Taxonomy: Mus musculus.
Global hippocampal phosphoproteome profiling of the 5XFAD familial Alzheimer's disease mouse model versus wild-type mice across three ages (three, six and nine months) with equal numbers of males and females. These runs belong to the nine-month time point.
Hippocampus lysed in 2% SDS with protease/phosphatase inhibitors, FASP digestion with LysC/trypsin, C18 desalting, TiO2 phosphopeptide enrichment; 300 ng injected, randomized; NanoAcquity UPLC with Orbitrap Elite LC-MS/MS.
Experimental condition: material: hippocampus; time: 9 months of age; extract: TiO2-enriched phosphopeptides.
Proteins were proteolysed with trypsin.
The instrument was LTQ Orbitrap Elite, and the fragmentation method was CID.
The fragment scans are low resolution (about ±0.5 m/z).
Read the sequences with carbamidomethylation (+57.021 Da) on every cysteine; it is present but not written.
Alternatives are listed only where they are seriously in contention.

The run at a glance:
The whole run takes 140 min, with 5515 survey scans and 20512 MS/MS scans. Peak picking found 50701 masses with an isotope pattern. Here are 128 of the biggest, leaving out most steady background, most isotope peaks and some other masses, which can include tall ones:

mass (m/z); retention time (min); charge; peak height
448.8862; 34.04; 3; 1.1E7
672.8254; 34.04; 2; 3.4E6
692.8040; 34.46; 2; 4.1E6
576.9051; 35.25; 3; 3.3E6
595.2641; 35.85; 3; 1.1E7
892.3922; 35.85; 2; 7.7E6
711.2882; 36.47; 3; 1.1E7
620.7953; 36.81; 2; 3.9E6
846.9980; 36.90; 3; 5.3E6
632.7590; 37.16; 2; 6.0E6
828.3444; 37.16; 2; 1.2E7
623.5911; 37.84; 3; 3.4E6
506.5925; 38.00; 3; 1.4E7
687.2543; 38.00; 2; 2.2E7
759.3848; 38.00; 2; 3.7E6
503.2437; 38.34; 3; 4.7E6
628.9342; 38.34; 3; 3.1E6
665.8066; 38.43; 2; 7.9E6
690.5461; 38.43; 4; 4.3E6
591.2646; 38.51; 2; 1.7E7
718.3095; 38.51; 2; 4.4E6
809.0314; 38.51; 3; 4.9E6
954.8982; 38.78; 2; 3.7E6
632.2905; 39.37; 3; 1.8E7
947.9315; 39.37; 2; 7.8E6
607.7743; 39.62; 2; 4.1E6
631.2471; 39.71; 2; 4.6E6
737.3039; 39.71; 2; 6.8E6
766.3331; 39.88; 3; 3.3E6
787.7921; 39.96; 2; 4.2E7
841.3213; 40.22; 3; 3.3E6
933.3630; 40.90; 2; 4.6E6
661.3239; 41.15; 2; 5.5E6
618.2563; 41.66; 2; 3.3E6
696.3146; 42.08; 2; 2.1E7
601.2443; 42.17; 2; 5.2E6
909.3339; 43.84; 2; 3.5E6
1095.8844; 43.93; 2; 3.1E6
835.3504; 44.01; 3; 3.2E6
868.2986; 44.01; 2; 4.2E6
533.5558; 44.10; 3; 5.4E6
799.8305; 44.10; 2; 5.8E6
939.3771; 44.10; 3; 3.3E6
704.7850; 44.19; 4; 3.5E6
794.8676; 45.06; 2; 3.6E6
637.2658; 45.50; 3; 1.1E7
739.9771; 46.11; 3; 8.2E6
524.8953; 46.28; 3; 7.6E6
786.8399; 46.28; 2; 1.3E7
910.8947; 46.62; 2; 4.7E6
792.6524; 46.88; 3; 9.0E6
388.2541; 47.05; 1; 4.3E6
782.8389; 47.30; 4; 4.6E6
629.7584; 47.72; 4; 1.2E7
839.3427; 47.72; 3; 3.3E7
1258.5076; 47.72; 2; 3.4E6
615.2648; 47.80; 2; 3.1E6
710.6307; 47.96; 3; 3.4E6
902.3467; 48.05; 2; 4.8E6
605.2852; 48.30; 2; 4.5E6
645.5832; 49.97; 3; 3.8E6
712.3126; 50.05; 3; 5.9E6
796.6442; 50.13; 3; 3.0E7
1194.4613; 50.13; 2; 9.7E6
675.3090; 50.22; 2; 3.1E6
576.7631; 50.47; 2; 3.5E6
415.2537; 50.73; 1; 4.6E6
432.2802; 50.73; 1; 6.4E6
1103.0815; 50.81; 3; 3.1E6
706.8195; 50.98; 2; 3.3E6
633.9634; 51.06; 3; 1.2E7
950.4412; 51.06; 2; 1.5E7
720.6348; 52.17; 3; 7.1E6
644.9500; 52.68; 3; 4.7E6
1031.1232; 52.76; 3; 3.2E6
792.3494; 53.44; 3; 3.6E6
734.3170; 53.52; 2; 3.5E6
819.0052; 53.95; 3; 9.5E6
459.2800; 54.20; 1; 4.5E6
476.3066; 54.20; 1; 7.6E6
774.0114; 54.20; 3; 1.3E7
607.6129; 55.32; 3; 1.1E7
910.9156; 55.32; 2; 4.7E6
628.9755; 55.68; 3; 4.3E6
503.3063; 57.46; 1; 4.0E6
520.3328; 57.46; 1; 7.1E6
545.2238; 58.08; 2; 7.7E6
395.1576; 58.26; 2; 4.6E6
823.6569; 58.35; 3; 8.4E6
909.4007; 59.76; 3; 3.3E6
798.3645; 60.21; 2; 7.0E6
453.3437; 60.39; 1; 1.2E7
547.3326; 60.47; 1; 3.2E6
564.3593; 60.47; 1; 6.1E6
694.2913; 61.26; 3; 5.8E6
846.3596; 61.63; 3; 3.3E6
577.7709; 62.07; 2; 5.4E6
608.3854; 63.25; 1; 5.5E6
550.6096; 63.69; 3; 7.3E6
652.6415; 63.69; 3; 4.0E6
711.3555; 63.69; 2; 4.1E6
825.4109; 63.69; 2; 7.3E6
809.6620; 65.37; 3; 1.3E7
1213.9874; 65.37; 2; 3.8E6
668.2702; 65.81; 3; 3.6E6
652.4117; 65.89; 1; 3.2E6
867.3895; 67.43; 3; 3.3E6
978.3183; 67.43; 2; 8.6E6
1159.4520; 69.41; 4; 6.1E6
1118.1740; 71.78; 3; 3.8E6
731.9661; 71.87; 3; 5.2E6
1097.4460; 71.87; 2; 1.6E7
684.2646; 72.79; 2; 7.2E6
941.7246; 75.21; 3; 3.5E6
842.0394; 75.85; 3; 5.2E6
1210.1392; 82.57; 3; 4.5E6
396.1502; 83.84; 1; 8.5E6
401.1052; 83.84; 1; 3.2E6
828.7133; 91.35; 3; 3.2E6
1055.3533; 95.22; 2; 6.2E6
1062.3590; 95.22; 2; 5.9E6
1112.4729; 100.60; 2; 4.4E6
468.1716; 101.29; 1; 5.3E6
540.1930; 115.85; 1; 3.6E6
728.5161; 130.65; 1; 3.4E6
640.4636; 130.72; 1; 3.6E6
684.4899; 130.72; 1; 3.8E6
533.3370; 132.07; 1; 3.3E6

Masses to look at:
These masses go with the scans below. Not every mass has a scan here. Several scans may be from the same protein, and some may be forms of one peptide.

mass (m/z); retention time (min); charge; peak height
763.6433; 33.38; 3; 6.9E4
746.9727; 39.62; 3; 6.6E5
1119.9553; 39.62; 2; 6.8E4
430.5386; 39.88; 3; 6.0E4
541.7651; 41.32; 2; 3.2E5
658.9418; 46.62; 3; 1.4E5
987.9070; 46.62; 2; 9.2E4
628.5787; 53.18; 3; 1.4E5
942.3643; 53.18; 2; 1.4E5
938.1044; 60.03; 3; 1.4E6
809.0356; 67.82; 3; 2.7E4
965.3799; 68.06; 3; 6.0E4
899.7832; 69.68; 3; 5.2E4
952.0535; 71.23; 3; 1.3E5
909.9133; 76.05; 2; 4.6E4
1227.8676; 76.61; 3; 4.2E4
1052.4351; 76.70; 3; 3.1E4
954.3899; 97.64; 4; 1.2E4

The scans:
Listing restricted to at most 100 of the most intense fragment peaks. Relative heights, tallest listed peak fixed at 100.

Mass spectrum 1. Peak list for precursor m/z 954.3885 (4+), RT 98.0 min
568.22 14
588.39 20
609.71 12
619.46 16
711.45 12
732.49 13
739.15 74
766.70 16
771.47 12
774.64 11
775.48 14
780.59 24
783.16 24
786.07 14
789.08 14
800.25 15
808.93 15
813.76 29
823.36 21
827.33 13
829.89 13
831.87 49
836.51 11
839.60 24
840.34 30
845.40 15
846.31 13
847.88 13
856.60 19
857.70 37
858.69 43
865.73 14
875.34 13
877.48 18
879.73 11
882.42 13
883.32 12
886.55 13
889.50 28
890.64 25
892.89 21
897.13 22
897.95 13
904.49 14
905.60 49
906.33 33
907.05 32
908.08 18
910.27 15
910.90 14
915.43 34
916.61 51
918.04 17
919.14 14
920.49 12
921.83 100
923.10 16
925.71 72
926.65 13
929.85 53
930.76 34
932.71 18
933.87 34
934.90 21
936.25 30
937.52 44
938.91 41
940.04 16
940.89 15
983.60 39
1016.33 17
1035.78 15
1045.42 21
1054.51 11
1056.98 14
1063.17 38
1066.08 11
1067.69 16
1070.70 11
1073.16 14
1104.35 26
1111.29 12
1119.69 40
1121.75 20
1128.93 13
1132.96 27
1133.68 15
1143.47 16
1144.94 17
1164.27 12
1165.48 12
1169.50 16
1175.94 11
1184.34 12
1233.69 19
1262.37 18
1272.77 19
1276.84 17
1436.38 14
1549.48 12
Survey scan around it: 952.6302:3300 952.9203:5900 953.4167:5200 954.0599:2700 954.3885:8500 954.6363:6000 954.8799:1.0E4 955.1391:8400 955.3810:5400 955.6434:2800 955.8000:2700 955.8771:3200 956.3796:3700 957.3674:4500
Ions assigned:
mz,ion
619.46,y5
732.49,y6
916.61,b17-H2O^2+
925.71,b17^2+
929.85,prec-H3PO4^4+
1063.17,y18^2+
1119.69,y19^2+
1175.94,y20^2+
1262.37,b11
1276.84,y23^2+
Possible identities:
* AEEEECENDGVGGSLLCSYGT[Phospho]PPDS[Phospho]PGNLLSFPR picked at isotope +1, more likely than not
* AEEEECENDGVGGSLLCSYGT[Phospho]PPDSPGNLLS[Phospho]FPR picked at isotope +1, less likely
From: Phosphatidylinositol 5-phosphate 4-kinase type-2 beta (Pip4k2b, Q80XI4), if the peptide is right

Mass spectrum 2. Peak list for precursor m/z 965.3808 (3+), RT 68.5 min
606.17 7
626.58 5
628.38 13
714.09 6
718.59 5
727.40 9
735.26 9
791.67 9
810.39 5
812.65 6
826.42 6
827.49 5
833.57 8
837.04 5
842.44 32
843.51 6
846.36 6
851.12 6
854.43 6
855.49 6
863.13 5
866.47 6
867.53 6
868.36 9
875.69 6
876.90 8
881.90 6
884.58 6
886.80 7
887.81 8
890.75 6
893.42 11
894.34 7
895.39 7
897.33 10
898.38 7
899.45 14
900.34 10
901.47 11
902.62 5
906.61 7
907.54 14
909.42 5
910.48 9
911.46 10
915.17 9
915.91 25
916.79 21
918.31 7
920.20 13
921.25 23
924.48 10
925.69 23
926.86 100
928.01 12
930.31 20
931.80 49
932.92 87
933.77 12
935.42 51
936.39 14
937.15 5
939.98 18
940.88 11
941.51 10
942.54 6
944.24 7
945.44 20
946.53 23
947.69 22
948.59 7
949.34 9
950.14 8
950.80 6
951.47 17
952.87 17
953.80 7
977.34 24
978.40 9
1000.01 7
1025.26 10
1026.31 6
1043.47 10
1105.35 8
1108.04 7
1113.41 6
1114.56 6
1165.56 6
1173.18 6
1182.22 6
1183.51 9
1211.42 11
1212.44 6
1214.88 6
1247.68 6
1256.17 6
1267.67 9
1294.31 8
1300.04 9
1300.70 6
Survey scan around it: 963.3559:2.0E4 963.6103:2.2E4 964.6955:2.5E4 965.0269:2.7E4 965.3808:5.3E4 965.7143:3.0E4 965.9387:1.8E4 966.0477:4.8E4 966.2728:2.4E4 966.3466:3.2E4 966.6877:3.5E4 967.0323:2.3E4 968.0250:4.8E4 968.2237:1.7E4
Ions assigned:
mz,ion
606.17,y6
727.40,y14^2+
735.26,y7
791.67,y15^2+
842.44,y16^2+
910.48,b16-H3PO4^2+
920.20,y9
932.92,prec-H3PO4^3+
935.42,y17^2+
977.34,y10
978.40,y10 M+1
1025.26,b9
1026.31,b9 M+1
1043.47,y19^2+
1105.35,y11
1113.41,b10-H3PO4
1211.42,b10
1212.44,b10 M+1
Possible identities:
* AVNVS[Phospho]EESEWTENSFQGGQEDGGDDK, highly likely
* AVNVSEES[Phospho]EWTENSFQGGQEDGGDDK, less likely
From: Protein phosphatase 1E (Ppm1e, Q80TL0)

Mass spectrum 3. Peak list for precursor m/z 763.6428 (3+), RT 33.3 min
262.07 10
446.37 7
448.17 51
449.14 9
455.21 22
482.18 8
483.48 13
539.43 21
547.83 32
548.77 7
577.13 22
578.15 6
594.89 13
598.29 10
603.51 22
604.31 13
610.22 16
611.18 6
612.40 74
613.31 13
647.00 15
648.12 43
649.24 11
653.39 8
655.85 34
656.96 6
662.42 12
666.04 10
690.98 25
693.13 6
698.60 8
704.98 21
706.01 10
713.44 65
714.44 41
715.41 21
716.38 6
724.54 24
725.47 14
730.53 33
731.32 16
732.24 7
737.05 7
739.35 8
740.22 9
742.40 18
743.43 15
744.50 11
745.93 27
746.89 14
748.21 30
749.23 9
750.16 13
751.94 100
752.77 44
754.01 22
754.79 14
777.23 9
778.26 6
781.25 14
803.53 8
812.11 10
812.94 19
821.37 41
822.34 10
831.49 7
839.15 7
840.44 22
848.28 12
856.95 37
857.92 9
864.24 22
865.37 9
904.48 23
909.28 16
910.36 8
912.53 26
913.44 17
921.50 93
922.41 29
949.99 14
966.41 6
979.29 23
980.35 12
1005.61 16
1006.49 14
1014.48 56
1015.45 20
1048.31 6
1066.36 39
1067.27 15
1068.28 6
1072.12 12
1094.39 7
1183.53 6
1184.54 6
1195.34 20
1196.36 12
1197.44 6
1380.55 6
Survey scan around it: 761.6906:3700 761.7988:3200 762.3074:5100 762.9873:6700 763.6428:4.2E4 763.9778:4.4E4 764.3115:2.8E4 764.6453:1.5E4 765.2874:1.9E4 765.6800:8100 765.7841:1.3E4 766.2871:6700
Ions assigned:
mz,ion
262.07,y2
448.17,y4
449.14,y4 M+1
455.21,b8^2+
482.18,b4
547.83,b10^2+
577.13,y5
578.15,y5 M+1
598.29,y11^2+
610.22,b5
611.18,b5 M+1
612.40,b11^2+
648.12,y6
655.85,b12^2+
662.42,y12^2+
690.98,y13^2+
713.44,b13^2+
777.23,y7
781.25,b7
821.37,b15^2+
840.44,y16^2+
856.95,b16^2+
864.24,y8
865.37,y8 M+1
904.48,y17^2+
909.28,b8
910.36,b8 M+1
921.50,b17^2+
949.99,b18^2+
966.41,b9
979.29,y9
980.35,y9 M+1
1014.48,b19^2+
1048.31,y10-H2O
1066.36,y10
1067.27,y10 M+1
1072.12,b20^2+
1094.39,b10
1195.34,y11
1196.36,y11 M+1
1380.55,y13
Possible identities:
* HQSEQGNQGQESDSEAEGEDK, almost certain
From: SPARC-like protein 1 (Sparcl1, P70663)

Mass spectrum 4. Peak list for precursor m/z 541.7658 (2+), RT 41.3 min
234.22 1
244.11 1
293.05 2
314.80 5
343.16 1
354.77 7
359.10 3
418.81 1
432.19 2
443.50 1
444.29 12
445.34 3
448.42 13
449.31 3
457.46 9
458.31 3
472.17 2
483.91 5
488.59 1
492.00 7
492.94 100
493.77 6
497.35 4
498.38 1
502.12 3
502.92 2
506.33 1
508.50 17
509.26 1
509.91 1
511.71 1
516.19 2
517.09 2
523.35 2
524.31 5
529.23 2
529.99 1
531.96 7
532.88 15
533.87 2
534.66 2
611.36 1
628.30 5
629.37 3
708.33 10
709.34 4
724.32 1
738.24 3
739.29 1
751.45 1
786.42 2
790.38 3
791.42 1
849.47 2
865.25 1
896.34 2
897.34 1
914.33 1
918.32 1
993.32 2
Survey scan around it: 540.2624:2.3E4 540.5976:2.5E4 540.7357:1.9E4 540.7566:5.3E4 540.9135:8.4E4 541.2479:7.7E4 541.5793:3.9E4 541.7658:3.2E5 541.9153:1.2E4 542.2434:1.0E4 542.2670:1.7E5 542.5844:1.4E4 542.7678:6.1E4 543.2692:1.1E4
Ions assigned:
mz,ion
359.10,b3
444.29,y4
445.34,y4 M+1
492.94,prec-H3PO4^2+
532.88,prec-H2O^2+
708.33,a6
751.45,b7-H3PO4
849.47,b7
Possible identities:
* SRDLS[Phospho]PISK, almost certain
From: Voltage-dependent calcium channel gamma-3 subunit (Cacng3, Q9JJV5)

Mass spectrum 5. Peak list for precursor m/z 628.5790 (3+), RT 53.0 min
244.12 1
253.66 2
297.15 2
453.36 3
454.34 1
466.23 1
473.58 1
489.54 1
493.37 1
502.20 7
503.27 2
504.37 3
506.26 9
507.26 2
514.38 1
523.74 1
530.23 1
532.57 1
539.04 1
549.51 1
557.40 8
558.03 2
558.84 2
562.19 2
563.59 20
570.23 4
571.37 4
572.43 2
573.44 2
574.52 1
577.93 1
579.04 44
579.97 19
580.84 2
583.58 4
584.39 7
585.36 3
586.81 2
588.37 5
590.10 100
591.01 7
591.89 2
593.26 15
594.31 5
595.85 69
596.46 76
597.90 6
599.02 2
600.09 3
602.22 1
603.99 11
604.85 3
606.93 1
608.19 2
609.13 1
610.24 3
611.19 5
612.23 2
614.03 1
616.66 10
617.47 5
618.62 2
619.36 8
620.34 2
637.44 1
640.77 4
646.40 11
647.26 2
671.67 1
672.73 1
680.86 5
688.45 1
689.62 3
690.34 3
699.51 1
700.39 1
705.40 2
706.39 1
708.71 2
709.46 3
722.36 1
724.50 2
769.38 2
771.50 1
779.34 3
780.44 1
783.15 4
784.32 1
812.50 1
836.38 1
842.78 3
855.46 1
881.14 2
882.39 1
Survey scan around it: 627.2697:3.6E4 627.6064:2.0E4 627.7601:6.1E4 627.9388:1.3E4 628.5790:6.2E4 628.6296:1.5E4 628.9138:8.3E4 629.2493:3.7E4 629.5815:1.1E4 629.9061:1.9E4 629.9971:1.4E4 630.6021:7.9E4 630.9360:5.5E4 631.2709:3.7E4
Ions assigned:
mz,ion
453.36,y9-H3PO4^2+
502.20,y9^2+
504.37,b10-H3PO4^2+
506.26,y4
507.26,y4 M+1
593.26,y5
594.31,y5 M+1
595.85,prec-H3PO4^3+
640.77,b13-H3PO4^2+
646.40,b12^2+
779.34,y7
780.44,y7 M+1
Possible identities:
* THSTSS[Phospho]SIGS[Phospho]GESPFSR, about even
* THSTS[Phospho]SSIGS[Phospho]GESPFSR, less likely
* THS[Phospho]TSSSIGS[Phospho]GESPFSR, less likely
* THSTSSS[Phospho]IGS[Phospho]GESPFSR, less likely
From: Protein NDRG3 (Ndrg3, Q9QYF9)

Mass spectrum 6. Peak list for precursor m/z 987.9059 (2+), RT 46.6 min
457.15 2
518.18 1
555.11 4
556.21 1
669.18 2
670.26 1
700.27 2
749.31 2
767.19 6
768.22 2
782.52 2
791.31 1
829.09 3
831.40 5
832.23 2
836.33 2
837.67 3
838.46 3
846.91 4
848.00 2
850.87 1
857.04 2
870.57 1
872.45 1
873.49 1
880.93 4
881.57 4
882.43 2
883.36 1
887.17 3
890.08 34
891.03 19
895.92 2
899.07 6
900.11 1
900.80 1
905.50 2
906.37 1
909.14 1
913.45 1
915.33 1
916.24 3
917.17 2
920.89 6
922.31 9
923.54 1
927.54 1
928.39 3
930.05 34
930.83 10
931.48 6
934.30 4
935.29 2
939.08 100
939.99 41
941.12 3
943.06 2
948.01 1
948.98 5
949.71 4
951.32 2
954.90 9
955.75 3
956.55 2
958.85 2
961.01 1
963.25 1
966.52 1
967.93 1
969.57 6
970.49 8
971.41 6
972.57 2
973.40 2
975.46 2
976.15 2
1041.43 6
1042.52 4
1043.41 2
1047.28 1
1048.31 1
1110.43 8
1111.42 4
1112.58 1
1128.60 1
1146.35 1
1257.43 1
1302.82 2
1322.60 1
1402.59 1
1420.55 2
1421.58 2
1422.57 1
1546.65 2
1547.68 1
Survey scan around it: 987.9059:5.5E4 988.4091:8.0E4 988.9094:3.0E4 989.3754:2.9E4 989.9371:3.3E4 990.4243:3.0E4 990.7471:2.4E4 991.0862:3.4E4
Ions assigned:
mz,ion
457.15,y5-H3PO4
555.11,y5
556.21,y5 M+1
700.27,b6
767.19,y7
768.22,y7 M+1
831.40,y14^2+
846.91,y15-H3PO4^2+
916.24,y8-H2O
928.39,b8
934.30,y8
935.29,y8 M+1
939.08,prec-H3PO4^2+
1041.43,b9
1042.52,b9 M+1
1110.43,b10-H3PO4
1111.42,b10-H3PO4 M+1
Possible identities:
* SPERTEEVLS[Phospho]PDGS[Phospho]PSK, highly likely
* SPERTEEVLS[Phospho]PDGSPS[Phospho]K, less likely
From: Gamma-adducin (Add3, Q9QYB5)

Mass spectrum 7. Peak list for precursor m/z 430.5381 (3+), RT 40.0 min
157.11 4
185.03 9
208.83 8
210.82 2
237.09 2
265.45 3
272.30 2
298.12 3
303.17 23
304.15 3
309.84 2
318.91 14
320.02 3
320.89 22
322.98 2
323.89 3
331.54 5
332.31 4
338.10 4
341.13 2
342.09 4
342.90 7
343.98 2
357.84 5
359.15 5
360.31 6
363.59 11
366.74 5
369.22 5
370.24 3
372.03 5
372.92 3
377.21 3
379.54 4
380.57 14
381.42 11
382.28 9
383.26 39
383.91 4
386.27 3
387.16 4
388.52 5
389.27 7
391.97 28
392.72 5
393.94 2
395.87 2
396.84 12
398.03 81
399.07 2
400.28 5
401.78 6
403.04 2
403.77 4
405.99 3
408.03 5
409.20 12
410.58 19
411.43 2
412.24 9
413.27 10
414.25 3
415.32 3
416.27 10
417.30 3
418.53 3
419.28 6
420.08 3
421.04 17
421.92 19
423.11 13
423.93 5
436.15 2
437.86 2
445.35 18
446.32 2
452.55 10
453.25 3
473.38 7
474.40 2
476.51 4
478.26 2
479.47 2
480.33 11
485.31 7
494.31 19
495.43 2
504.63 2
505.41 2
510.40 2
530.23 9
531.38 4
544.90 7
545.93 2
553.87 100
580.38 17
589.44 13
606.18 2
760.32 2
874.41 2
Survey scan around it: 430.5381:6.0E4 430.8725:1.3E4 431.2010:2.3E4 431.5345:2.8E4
Ions assigned:
mz,ion
208.83,y4^2+
303.17,y3
338.10,b3
360.31,b8-H3PO4^2+
380.57,b7^2+
398.03,prec-H3PO4^3+
409.20,b8^2+
416.27,y4
417.30,y4 M+1
445.35,b10-H3PO4^2+
473.38,y5
474.40,y5 M+1
494.31,b10^2+
530.23,y6
531.38,y6 M+1
760.32,b7
874.41,b9
Possible identities:
* TVHTS[Phospho]PGGGLGAR, highly likely
* TVHT[Phospho]SPGGGLGAR, less likely
From: Phospholipid phosphatase-related protein type 4 (Plppr4, Q7TME0)

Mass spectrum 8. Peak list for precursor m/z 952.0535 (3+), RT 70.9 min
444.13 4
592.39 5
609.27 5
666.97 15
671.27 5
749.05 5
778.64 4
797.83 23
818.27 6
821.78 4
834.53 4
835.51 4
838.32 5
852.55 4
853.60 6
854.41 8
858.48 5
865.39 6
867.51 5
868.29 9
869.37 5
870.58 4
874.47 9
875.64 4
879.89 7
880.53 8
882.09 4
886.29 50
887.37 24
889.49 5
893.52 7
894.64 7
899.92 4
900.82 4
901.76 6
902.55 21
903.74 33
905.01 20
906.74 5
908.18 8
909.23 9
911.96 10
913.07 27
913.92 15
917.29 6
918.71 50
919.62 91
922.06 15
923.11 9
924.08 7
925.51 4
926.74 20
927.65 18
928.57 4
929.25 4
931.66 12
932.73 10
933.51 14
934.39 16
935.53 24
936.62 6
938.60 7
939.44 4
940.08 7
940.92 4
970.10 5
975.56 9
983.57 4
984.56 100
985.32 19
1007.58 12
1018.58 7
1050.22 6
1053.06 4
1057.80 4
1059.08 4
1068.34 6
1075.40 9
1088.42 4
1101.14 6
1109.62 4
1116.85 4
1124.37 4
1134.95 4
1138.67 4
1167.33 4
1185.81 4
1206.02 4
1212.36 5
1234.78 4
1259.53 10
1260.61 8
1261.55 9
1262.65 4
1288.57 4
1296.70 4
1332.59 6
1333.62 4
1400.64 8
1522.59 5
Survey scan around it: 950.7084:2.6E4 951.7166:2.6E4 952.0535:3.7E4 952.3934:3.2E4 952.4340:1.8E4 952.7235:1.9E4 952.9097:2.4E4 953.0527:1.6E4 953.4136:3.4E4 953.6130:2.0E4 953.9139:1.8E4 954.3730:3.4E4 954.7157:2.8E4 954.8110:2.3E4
Ions assigned:
mz,ion
671.27,y6
797.83,y13^2+
838.32,y7
854.41,y14^2+
868.29,b9-H2O
869.37,b9-H2O M+1
886.29,b9
918.71,prec-H3PO4^3+
975.56,y16-H2O^2+
984.56,y16^2+
1259.53,b12
1260.61,b12 M+1
Possible identities:
* GPPEGSETMPYIDES[Phospho]PTM[Oxidation]S[Phospho]PQLSAR picked at isotope +1, about even
From: Active breakpoint cluster region-related protein (Abr, Q5SSL4), if the peptide is right

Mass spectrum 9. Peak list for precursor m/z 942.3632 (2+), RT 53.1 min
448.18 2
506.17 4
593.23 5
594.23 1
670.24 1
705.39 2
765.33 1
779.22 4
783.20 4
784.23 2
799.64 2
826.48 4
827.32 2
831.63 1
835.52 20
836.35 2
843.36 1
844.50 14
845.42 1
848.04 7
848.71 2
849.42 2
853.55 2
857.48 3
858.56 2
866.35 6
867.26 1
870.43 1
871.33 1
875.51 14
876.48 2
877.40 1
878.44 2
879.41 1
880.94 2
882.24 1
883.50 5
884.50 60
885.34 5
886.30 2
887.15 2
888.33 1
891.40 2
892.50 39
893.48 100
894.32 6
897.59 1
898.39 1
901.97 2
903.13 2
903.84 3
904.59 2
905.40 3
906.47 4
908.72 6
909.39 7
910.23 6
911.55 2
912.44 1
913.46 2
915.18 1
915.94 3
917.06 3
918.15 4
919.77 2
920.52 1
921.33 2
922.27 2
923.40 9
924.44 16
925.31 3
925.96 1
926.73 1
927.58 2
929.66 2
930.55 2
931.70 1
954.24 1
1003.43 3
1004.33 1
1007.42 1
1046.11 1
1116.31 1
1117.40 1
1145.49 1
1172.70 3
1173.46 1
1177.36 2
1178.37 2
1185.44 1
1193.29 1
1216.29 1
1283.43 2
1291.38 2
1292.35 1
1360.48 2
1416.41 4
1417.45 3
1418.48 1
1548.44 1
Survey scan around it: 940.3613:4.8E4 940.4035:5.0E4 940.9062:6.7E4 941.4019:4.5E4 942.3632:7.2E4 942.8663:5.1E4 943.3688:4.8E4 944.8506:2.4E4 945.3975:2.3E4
Ions assigned:
mz,ion
506.17,y4
593.23,y5
594.23,y5 M+1
779.22,y7
783.20,y15^2+
848.04,b7
866.35,y8
867.26,y8 M+1
893.48,prec-H3PO4^2+
905.40,y9-H2O
923.40,y9
Possible identities:
* T[Phospho]HSTSSS[Phospho]IGSGESPFSR, less likely
* THS[Phospho]TSSS[Phospho]IGSGESPFSR, less likely
* THS[Phospho]TSS[Phospho]SIGSGESPFSR, less likely
* T[Phospho]HSTSS[Phospho]SIGSGESPFSR, less likely
From: Protein NDRG3 (Ndrg3, Q9QYF9), if the peptide is right

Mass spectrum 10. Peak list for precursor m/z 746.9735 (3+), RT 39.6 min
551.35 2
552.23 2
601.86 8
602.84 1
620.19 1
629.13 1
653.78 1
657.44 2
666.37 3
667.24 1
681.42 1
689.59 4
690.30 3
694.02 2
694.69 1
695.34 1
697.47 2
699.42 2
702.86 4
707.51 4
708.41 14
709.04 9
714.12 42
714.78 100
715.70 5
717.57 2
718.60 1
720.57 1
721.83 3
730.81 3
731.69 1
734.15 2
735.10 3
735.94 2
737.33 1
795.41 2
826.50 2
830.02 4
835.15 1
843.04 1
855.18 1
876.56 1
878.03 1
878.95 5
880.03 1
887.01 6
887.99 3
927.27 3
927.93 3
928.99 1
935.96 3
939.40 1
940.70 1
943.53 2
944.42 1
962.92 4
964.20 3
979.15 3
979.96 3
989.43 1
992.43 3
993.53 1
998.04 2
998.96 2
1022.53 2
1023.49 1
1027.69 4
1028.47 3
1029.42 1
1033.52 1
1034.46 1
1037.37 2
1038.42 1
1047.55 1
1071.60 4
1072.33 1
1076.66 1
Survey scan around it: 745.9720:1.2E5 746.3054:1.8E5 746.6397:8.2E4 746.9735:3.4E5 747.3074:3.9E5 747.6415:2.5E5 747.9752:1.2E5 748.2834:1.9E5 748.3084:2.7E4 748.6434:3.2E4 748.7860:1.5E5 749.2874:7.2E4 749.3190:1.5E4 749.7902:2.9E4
Ions assigned:
mz,ion
601.86,y10^2+
666.37,y11^2+
702.86,b12^2+
709.04,y18-H2O^3+ or y18-NH3^3+
714.78,prec-H3PO4^3+
730.81,y12^2+
795.41,y13^2+
830.02,y14-H3PO4^2+
878.95,y14^2+
887.01,y15-H3PO4^2+
935.96,y15^2+
943.53,y16-H3PO4^2+
992.43,y16^2+
1022.53,y18-H3PO4^2+
1037.37,b9
1038.42,b9 M+1
1071.60,y18^2+
Possible identities:
* PSALNS[Phospho]EEETHEQSTEQDK, almost certain
From: SPARC-like protein 1 (Sparcl1, P70663)

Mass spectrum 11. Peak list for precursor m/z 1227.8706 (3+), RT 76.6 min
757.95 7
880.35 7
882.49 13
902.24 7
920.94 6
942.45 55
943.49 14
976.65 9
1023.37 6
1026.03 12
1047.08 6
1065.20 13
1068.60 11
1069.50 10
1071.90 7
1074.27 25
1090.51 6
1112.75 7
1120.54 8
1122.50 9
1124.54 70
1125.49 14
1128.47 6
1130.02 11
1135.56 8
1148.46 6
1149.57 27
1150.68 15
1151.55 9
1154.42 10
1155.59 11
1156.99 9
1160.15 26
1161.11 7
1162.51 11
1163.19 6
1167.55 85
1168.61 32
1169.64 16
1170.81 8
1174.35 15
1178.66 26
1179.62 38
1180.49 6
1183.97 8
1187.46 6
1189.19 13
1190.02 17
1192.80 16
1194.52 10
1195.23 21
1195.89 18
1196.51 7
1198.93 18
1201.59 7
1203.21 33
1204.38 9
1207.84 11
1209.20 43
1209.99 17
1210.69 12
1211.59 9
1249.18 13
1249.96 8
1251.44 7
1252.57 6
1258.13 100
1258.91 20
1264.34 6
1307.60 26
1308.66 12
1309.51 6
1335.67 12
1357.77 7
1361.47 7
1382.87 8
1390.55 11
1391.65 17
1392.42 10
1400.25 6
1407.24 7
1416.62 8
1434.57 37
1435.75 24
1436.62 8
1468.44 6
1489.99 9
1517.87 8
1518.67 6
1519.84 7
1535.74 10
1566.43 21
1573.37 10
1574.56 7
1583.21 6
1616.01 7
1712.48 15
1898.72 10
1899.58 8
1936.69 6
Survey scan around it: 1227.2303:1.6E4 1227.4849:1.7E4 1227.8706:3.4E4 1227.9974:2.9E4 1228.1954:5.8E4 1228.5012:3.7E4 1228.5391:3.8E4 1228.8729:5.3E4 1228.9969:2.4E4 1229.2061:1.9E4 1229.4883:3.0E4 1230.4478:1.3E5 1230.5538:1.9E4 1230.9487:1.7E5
Ions assigned:
mz,ion
882.49,b9-H2O
942.45,y8
943.49,y8 M+1
1068.60,b11
1074.27,y18^2+
1124.54,y19^2+
1128.47,y10
1149.57,b12-H2O
1150.68,b12-H2O M+1
1167.55,b12
1168.61,b12 M+1
1174.35,y20^2+
1195.23,prec-H3PO4^3+
1209.20,y22-H3PO4^2+ or y21^2+
1258.13,y22^2+
1307.60,y23^2+ or a14
1335.67,b14
1391.65,y25^2+
1416.62,b15-H2O
1434.57,b15
1435.75,b15 M+1
1535.74,b16
1566.43,y28^2+
Possible identities:
* GPSPLVTM[Oxidation]TPAVPAVTPVDEES[Phospho]S[Phospho]DGEPDQEAVQR, more likely than not
* GPSPLVTM[Oxidation]TPAVPAVT[Phospho]PVDEES[Phospho]SDGEPDQEAVQR, less likely
* GPSPLVTM[Oxidation]TPAVPAVT[Phospho]PVDEESS[Phospho]DGEPDQEAVQR, less likely
From: Serine/threonine-protein kinase SIK3 (Sik3, Q6P4S6)

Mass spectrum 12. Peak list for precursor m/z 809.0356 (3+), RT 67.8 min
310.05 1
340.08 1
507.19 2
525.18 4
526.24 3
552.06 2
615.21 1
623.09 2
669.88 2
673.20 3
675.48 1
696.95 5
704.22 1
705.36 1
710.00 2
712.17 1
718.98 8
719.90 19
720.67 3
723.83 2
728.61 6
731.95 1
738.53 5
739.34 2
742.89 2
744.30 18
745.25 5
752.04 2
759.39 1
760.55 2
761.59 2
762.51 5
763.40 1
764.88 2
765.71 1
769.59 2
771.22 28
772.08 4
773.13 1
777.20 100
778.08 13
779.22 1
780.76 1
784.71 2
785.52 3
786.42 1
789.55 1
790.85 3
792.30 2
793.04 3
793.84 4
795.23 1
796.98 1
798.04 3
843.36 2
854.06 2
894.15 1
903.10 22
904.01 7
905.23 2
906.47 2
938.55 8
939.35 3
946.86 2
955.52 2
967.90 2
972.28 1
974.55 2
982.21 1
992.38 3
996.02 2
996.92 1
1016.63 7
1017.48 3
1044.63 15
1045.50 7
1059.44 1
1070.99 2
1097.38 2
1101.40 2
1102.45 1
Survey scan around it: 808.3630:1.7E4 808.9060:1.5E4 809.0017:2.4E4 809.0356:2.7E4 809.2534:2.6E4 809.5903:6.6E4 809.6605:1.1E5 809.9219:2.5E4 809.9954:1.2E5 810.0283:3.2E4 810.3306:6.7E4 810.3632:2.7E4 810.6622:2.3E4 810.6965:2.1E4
Ions assigned: -
Possible identities: no confident match

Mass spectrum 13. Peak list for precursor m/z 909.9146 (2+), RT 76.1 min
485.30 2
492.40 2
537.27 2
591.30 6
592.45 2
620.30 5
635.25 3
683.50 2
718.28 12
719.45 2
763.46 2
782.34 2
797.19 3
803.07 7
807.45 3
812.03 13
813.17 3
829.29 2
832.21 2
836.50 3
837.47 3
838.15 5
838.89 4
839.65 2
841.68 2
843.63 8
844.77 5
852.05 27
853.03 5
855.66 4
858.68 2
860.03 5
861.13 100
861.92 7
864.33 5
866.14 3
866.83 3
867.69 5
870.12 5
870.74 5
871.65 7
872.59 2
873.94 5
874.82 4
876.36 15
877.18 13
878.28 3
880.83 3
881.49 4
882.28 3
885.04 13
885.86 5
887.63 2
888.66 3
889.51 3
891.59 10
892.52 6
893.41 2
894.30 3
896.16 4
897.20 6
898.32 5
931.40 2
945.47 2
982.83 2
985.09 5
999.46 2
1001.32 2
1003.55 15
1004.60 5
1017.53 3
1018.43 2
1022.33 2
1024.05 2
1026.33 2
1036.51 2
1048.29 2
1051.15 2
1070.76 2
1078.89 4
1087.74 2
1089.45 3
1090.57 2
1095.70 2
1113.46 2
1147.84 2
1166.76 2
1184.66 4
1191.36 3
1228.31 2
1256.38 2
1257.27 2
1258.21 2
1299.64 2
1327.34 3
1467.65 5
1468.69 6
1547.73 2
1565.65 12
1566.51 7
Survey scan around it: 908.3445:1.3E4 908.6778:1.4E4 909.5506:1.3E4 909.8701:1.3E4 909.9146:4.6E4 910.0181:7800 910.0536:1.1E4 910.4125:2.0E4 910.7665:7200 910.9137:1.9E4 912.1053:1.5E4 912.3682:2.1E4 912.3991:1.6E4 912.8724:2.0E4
Ions assigned: -
Possible identities: unknown

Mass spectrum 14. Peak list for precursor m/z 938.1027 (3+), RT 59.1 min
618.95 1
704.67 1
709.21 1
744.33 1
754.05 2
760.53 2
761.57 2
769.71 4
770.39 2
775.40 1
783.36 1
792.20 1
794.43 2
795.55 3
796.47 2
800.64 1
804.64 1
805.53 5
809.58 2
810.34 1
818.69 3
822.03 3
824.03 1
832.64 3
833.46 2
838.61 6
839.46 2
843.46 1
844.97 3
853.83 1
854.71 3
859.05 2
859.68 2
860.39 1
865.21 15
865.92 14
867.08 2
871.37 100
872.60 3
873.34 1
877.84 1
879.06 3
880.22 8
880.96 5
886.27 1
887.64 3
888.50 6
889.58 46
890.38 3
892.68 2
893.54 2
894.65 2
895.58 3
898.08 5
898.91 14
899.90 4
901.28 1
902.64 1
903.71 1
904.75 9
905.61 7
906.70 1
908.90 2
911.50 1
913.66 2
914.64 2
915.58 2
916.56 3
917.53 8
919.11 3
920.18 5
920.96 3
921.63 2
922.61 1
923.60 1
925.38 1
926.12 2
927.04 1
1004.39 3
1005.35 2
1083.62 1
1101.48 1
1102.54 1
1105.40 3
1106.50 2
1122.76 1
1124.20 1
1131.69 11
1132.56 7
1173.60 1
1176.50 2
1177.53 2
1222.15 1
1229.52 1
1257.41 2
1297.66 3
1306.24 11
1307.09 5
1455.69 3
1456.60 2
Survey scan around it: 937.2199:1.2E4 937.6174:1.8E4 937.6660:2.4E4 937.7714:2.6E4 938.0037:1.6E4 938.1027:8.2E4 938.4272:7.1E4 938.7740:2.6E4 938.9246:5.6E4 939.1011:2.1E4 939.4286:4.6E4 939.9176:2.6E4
Ions assigned: -
Possible identities: unknown

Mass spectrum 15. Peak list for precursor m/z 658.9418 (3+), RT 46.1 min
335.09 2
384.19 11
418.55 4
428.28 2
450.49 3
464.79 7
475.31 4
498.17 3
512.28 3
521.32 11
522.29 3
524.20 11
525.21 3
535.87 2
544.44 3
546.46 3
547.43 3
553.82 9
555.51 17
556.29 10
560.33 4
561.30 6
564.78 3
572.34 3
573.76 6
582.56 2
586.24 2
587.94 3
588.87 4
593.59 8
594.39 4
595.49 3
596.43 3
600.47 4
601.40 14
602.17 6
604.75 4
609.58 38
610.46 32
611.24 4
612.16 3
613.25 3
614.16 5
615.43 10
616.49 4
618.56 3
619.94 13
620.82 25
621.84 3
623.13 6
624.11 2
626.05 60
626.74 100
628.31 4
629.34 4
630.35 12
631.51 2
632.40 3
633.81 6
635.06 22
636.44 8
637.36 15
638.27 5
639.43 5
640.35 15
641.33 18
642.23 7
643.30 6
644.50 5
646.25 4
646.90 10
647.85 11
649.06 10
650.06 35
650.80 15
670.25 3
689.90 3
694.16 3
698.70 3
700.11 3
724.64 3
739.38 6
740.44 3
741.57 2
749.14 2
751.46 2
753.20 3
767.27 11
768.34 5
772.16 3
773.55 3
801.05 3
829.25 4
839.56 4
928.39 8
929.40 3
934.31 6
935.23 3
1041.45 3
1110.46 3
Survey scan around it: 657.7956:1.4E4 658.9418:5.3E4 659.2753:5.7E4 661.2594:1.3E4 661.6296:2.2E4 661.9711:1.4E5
Same neutral mass as scan 6, in a different charge state and at about the same time. The peaks in common include that scan's b8, b9, y7 and y8.
Ions assigned:
mz,ion
384.19,y7^2+
498.17,y4
521.32,b9^2+
524.20,y9^2+
572.34,y6-H3PO4
626.74,prec-H3PO4^3+
670.25,y6
767.27,y7
768.34,y7 M+1
928.39,b8
929.40,b8 M+1
934.31,y8
935.23,y8 M+1
1041.45,b9
Possible identities:
* SPERTEEVLS[Phospho]PDGS[Phospho]PSK, more likely than not
* SPERTEEVLS[Phospho]PDGSPS[Phospho]K, less likely
From: Gamma-adducin (Add3, Q9QYB5)

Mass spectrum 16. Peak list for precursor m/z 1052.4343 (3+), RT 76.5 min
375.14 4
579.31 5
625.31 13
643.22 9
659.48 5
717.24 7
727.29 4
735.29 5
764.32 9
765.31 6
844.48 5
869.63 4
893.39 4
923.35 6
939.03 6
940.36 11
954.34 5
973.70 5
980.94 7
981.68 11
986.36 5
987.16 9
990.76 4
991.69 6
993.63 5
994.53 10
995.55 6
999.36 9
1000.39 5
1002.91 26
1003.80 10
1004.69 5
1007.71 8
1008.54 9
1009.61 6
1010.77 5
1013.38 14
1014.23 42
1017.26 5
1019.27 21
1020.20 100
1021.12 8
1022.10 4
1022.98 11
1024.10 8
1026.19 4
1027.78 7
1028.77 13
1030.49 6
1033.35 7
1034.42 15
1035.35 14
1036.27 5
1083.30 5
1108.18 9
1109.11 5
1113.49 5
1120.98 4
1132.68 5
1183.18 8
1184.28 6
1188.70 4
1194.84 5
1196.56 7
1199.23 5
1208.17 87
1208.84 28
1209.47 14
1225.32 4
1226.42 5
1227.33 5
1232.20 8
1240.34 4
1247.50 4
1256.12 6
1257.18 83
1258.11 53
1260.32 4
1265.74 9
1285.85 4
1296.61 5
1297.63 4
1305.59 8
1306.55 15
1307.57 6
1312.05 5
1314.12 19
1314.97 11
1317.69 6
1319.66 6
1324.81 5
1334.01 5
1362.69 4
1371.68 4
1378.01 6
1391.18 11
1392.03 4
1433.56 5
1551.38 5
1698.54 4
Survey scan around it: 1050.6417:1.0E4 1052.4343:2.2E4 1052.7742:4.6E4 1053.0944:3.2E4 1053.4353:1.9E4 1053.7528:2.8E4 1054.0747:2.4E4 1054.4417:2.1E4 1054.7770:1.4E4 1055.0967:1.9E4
Ions assigned:
mz,ion
375.14,y3
579.31,y5
764.32,y7
893.39,y8
940.36,b10
1013.38,y18-H2O^2+ or a11
1020.20,prec-H3PO4^3+
1108.18,y20^2+
1183.18,b24-H3PO4^2+
1196.56,b23^2+
1209.47,b13-H2O
1314.12,y25^2+
1317.69,b26^2+
1319.66,y12
1391.18,b27^2+
Possible identities:
* ESLAQGPDAATADELS[Phospho]SLGS[Phospho]DSEANGFAER, less likely
* ESLAQGPDAATADELS[Phospho]SLGSDS[Phospho]EANGFAER, less likely
* ESLAQGPDAATADELSS[Phospho]LGS[Phospho]DSEANGFAER, less likely
* ESLAQGPDAATADELSS[Phospho]LGSDS[Phospho]EANGFAER, less likely
From: TBC1 domain family member 10A (Tbc1d10a, P58802), if the peptide is right

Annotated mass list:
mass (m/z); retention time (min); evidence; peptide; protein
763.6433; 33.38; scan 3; HQSEQGNQGQESDSEAEGEDK; Sparcl1
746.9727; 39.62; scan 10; PSALNS[Phospho]EEETHEQSTEQDK; Sparcl1
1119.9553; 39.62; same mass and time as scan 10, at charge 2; PSALNS[Phospho]EEETHEQSTEQDK; Sparcl1
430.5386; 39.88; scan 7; TVHTS[Phospho]PGGGLGAR (site uncertain); Plppr4
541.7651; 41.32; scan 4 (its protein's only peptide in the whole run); SRDLS[Phospho]PISK; Cacng3 (rests on one peptide)
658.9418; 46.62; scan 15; SPERTEEVLS[Phospho]PDGS[Phospho]PSK (site uncertain); Add3
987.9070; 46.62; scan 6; SPERTEEVLS[Phospho]PDGS[Phospho]PSK (site uncertain); Add3
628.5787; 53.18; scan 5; THSTSS[Phospho]SIGS[Phospho]GESPFSR (site uncertain); Ndrg3
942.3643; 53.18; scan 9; T[Phospho]HSTSSS[Phospho]IGSGESPFSR (only a guess); Ndrg3, if the peptide is right
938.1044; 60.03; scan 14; unassigned; -
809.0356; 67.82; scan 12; unassigned; -
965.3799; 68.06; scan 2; AVNVS[Phospho]EESEWTENSFQGGQEDGGDDK (site uncertain); Ppm1e
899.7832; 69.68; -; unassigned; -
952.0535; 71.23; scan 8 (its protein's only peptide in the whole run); GPPEGSETMPYIDES[Phospho]PTM[Oxidation]S[Phospho]PQLSAR picked at isotope +1 (uncertain); Abr, if the peptide is right (rests on one peptide)
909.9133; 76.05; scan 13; unassigned; -
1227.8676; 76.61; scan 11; GPSPLVTM[Oxidation]TPAVPAVTPVDEES[Phospho]S[Phospho]DGEPDQEAVQR (site uncertain); Sik3
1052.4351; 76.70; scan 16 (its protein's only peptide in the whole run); ESLAQGPDAATADELS[Phospho]SLGS[Phospho]DSEANGFAER (only a guess); Tbc1d10a, if the peptide is right (rests on one peptide)
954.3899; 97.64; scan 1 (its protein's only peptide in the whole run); AEEEECENDGVGGSLLCSYGT[Phospho]PPDS[Phospho]PGNLLSFPR picked at isotope +1 (uncertain); Pip4k2b, if the peptide is right (rests on one peptide)

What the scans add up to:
- Scans 3 and 10: 2 peptides of SPARC-like protein 1 (Sparcl1, P70663). These scans cover residues 65-83 and 259-279 of its 650 residues.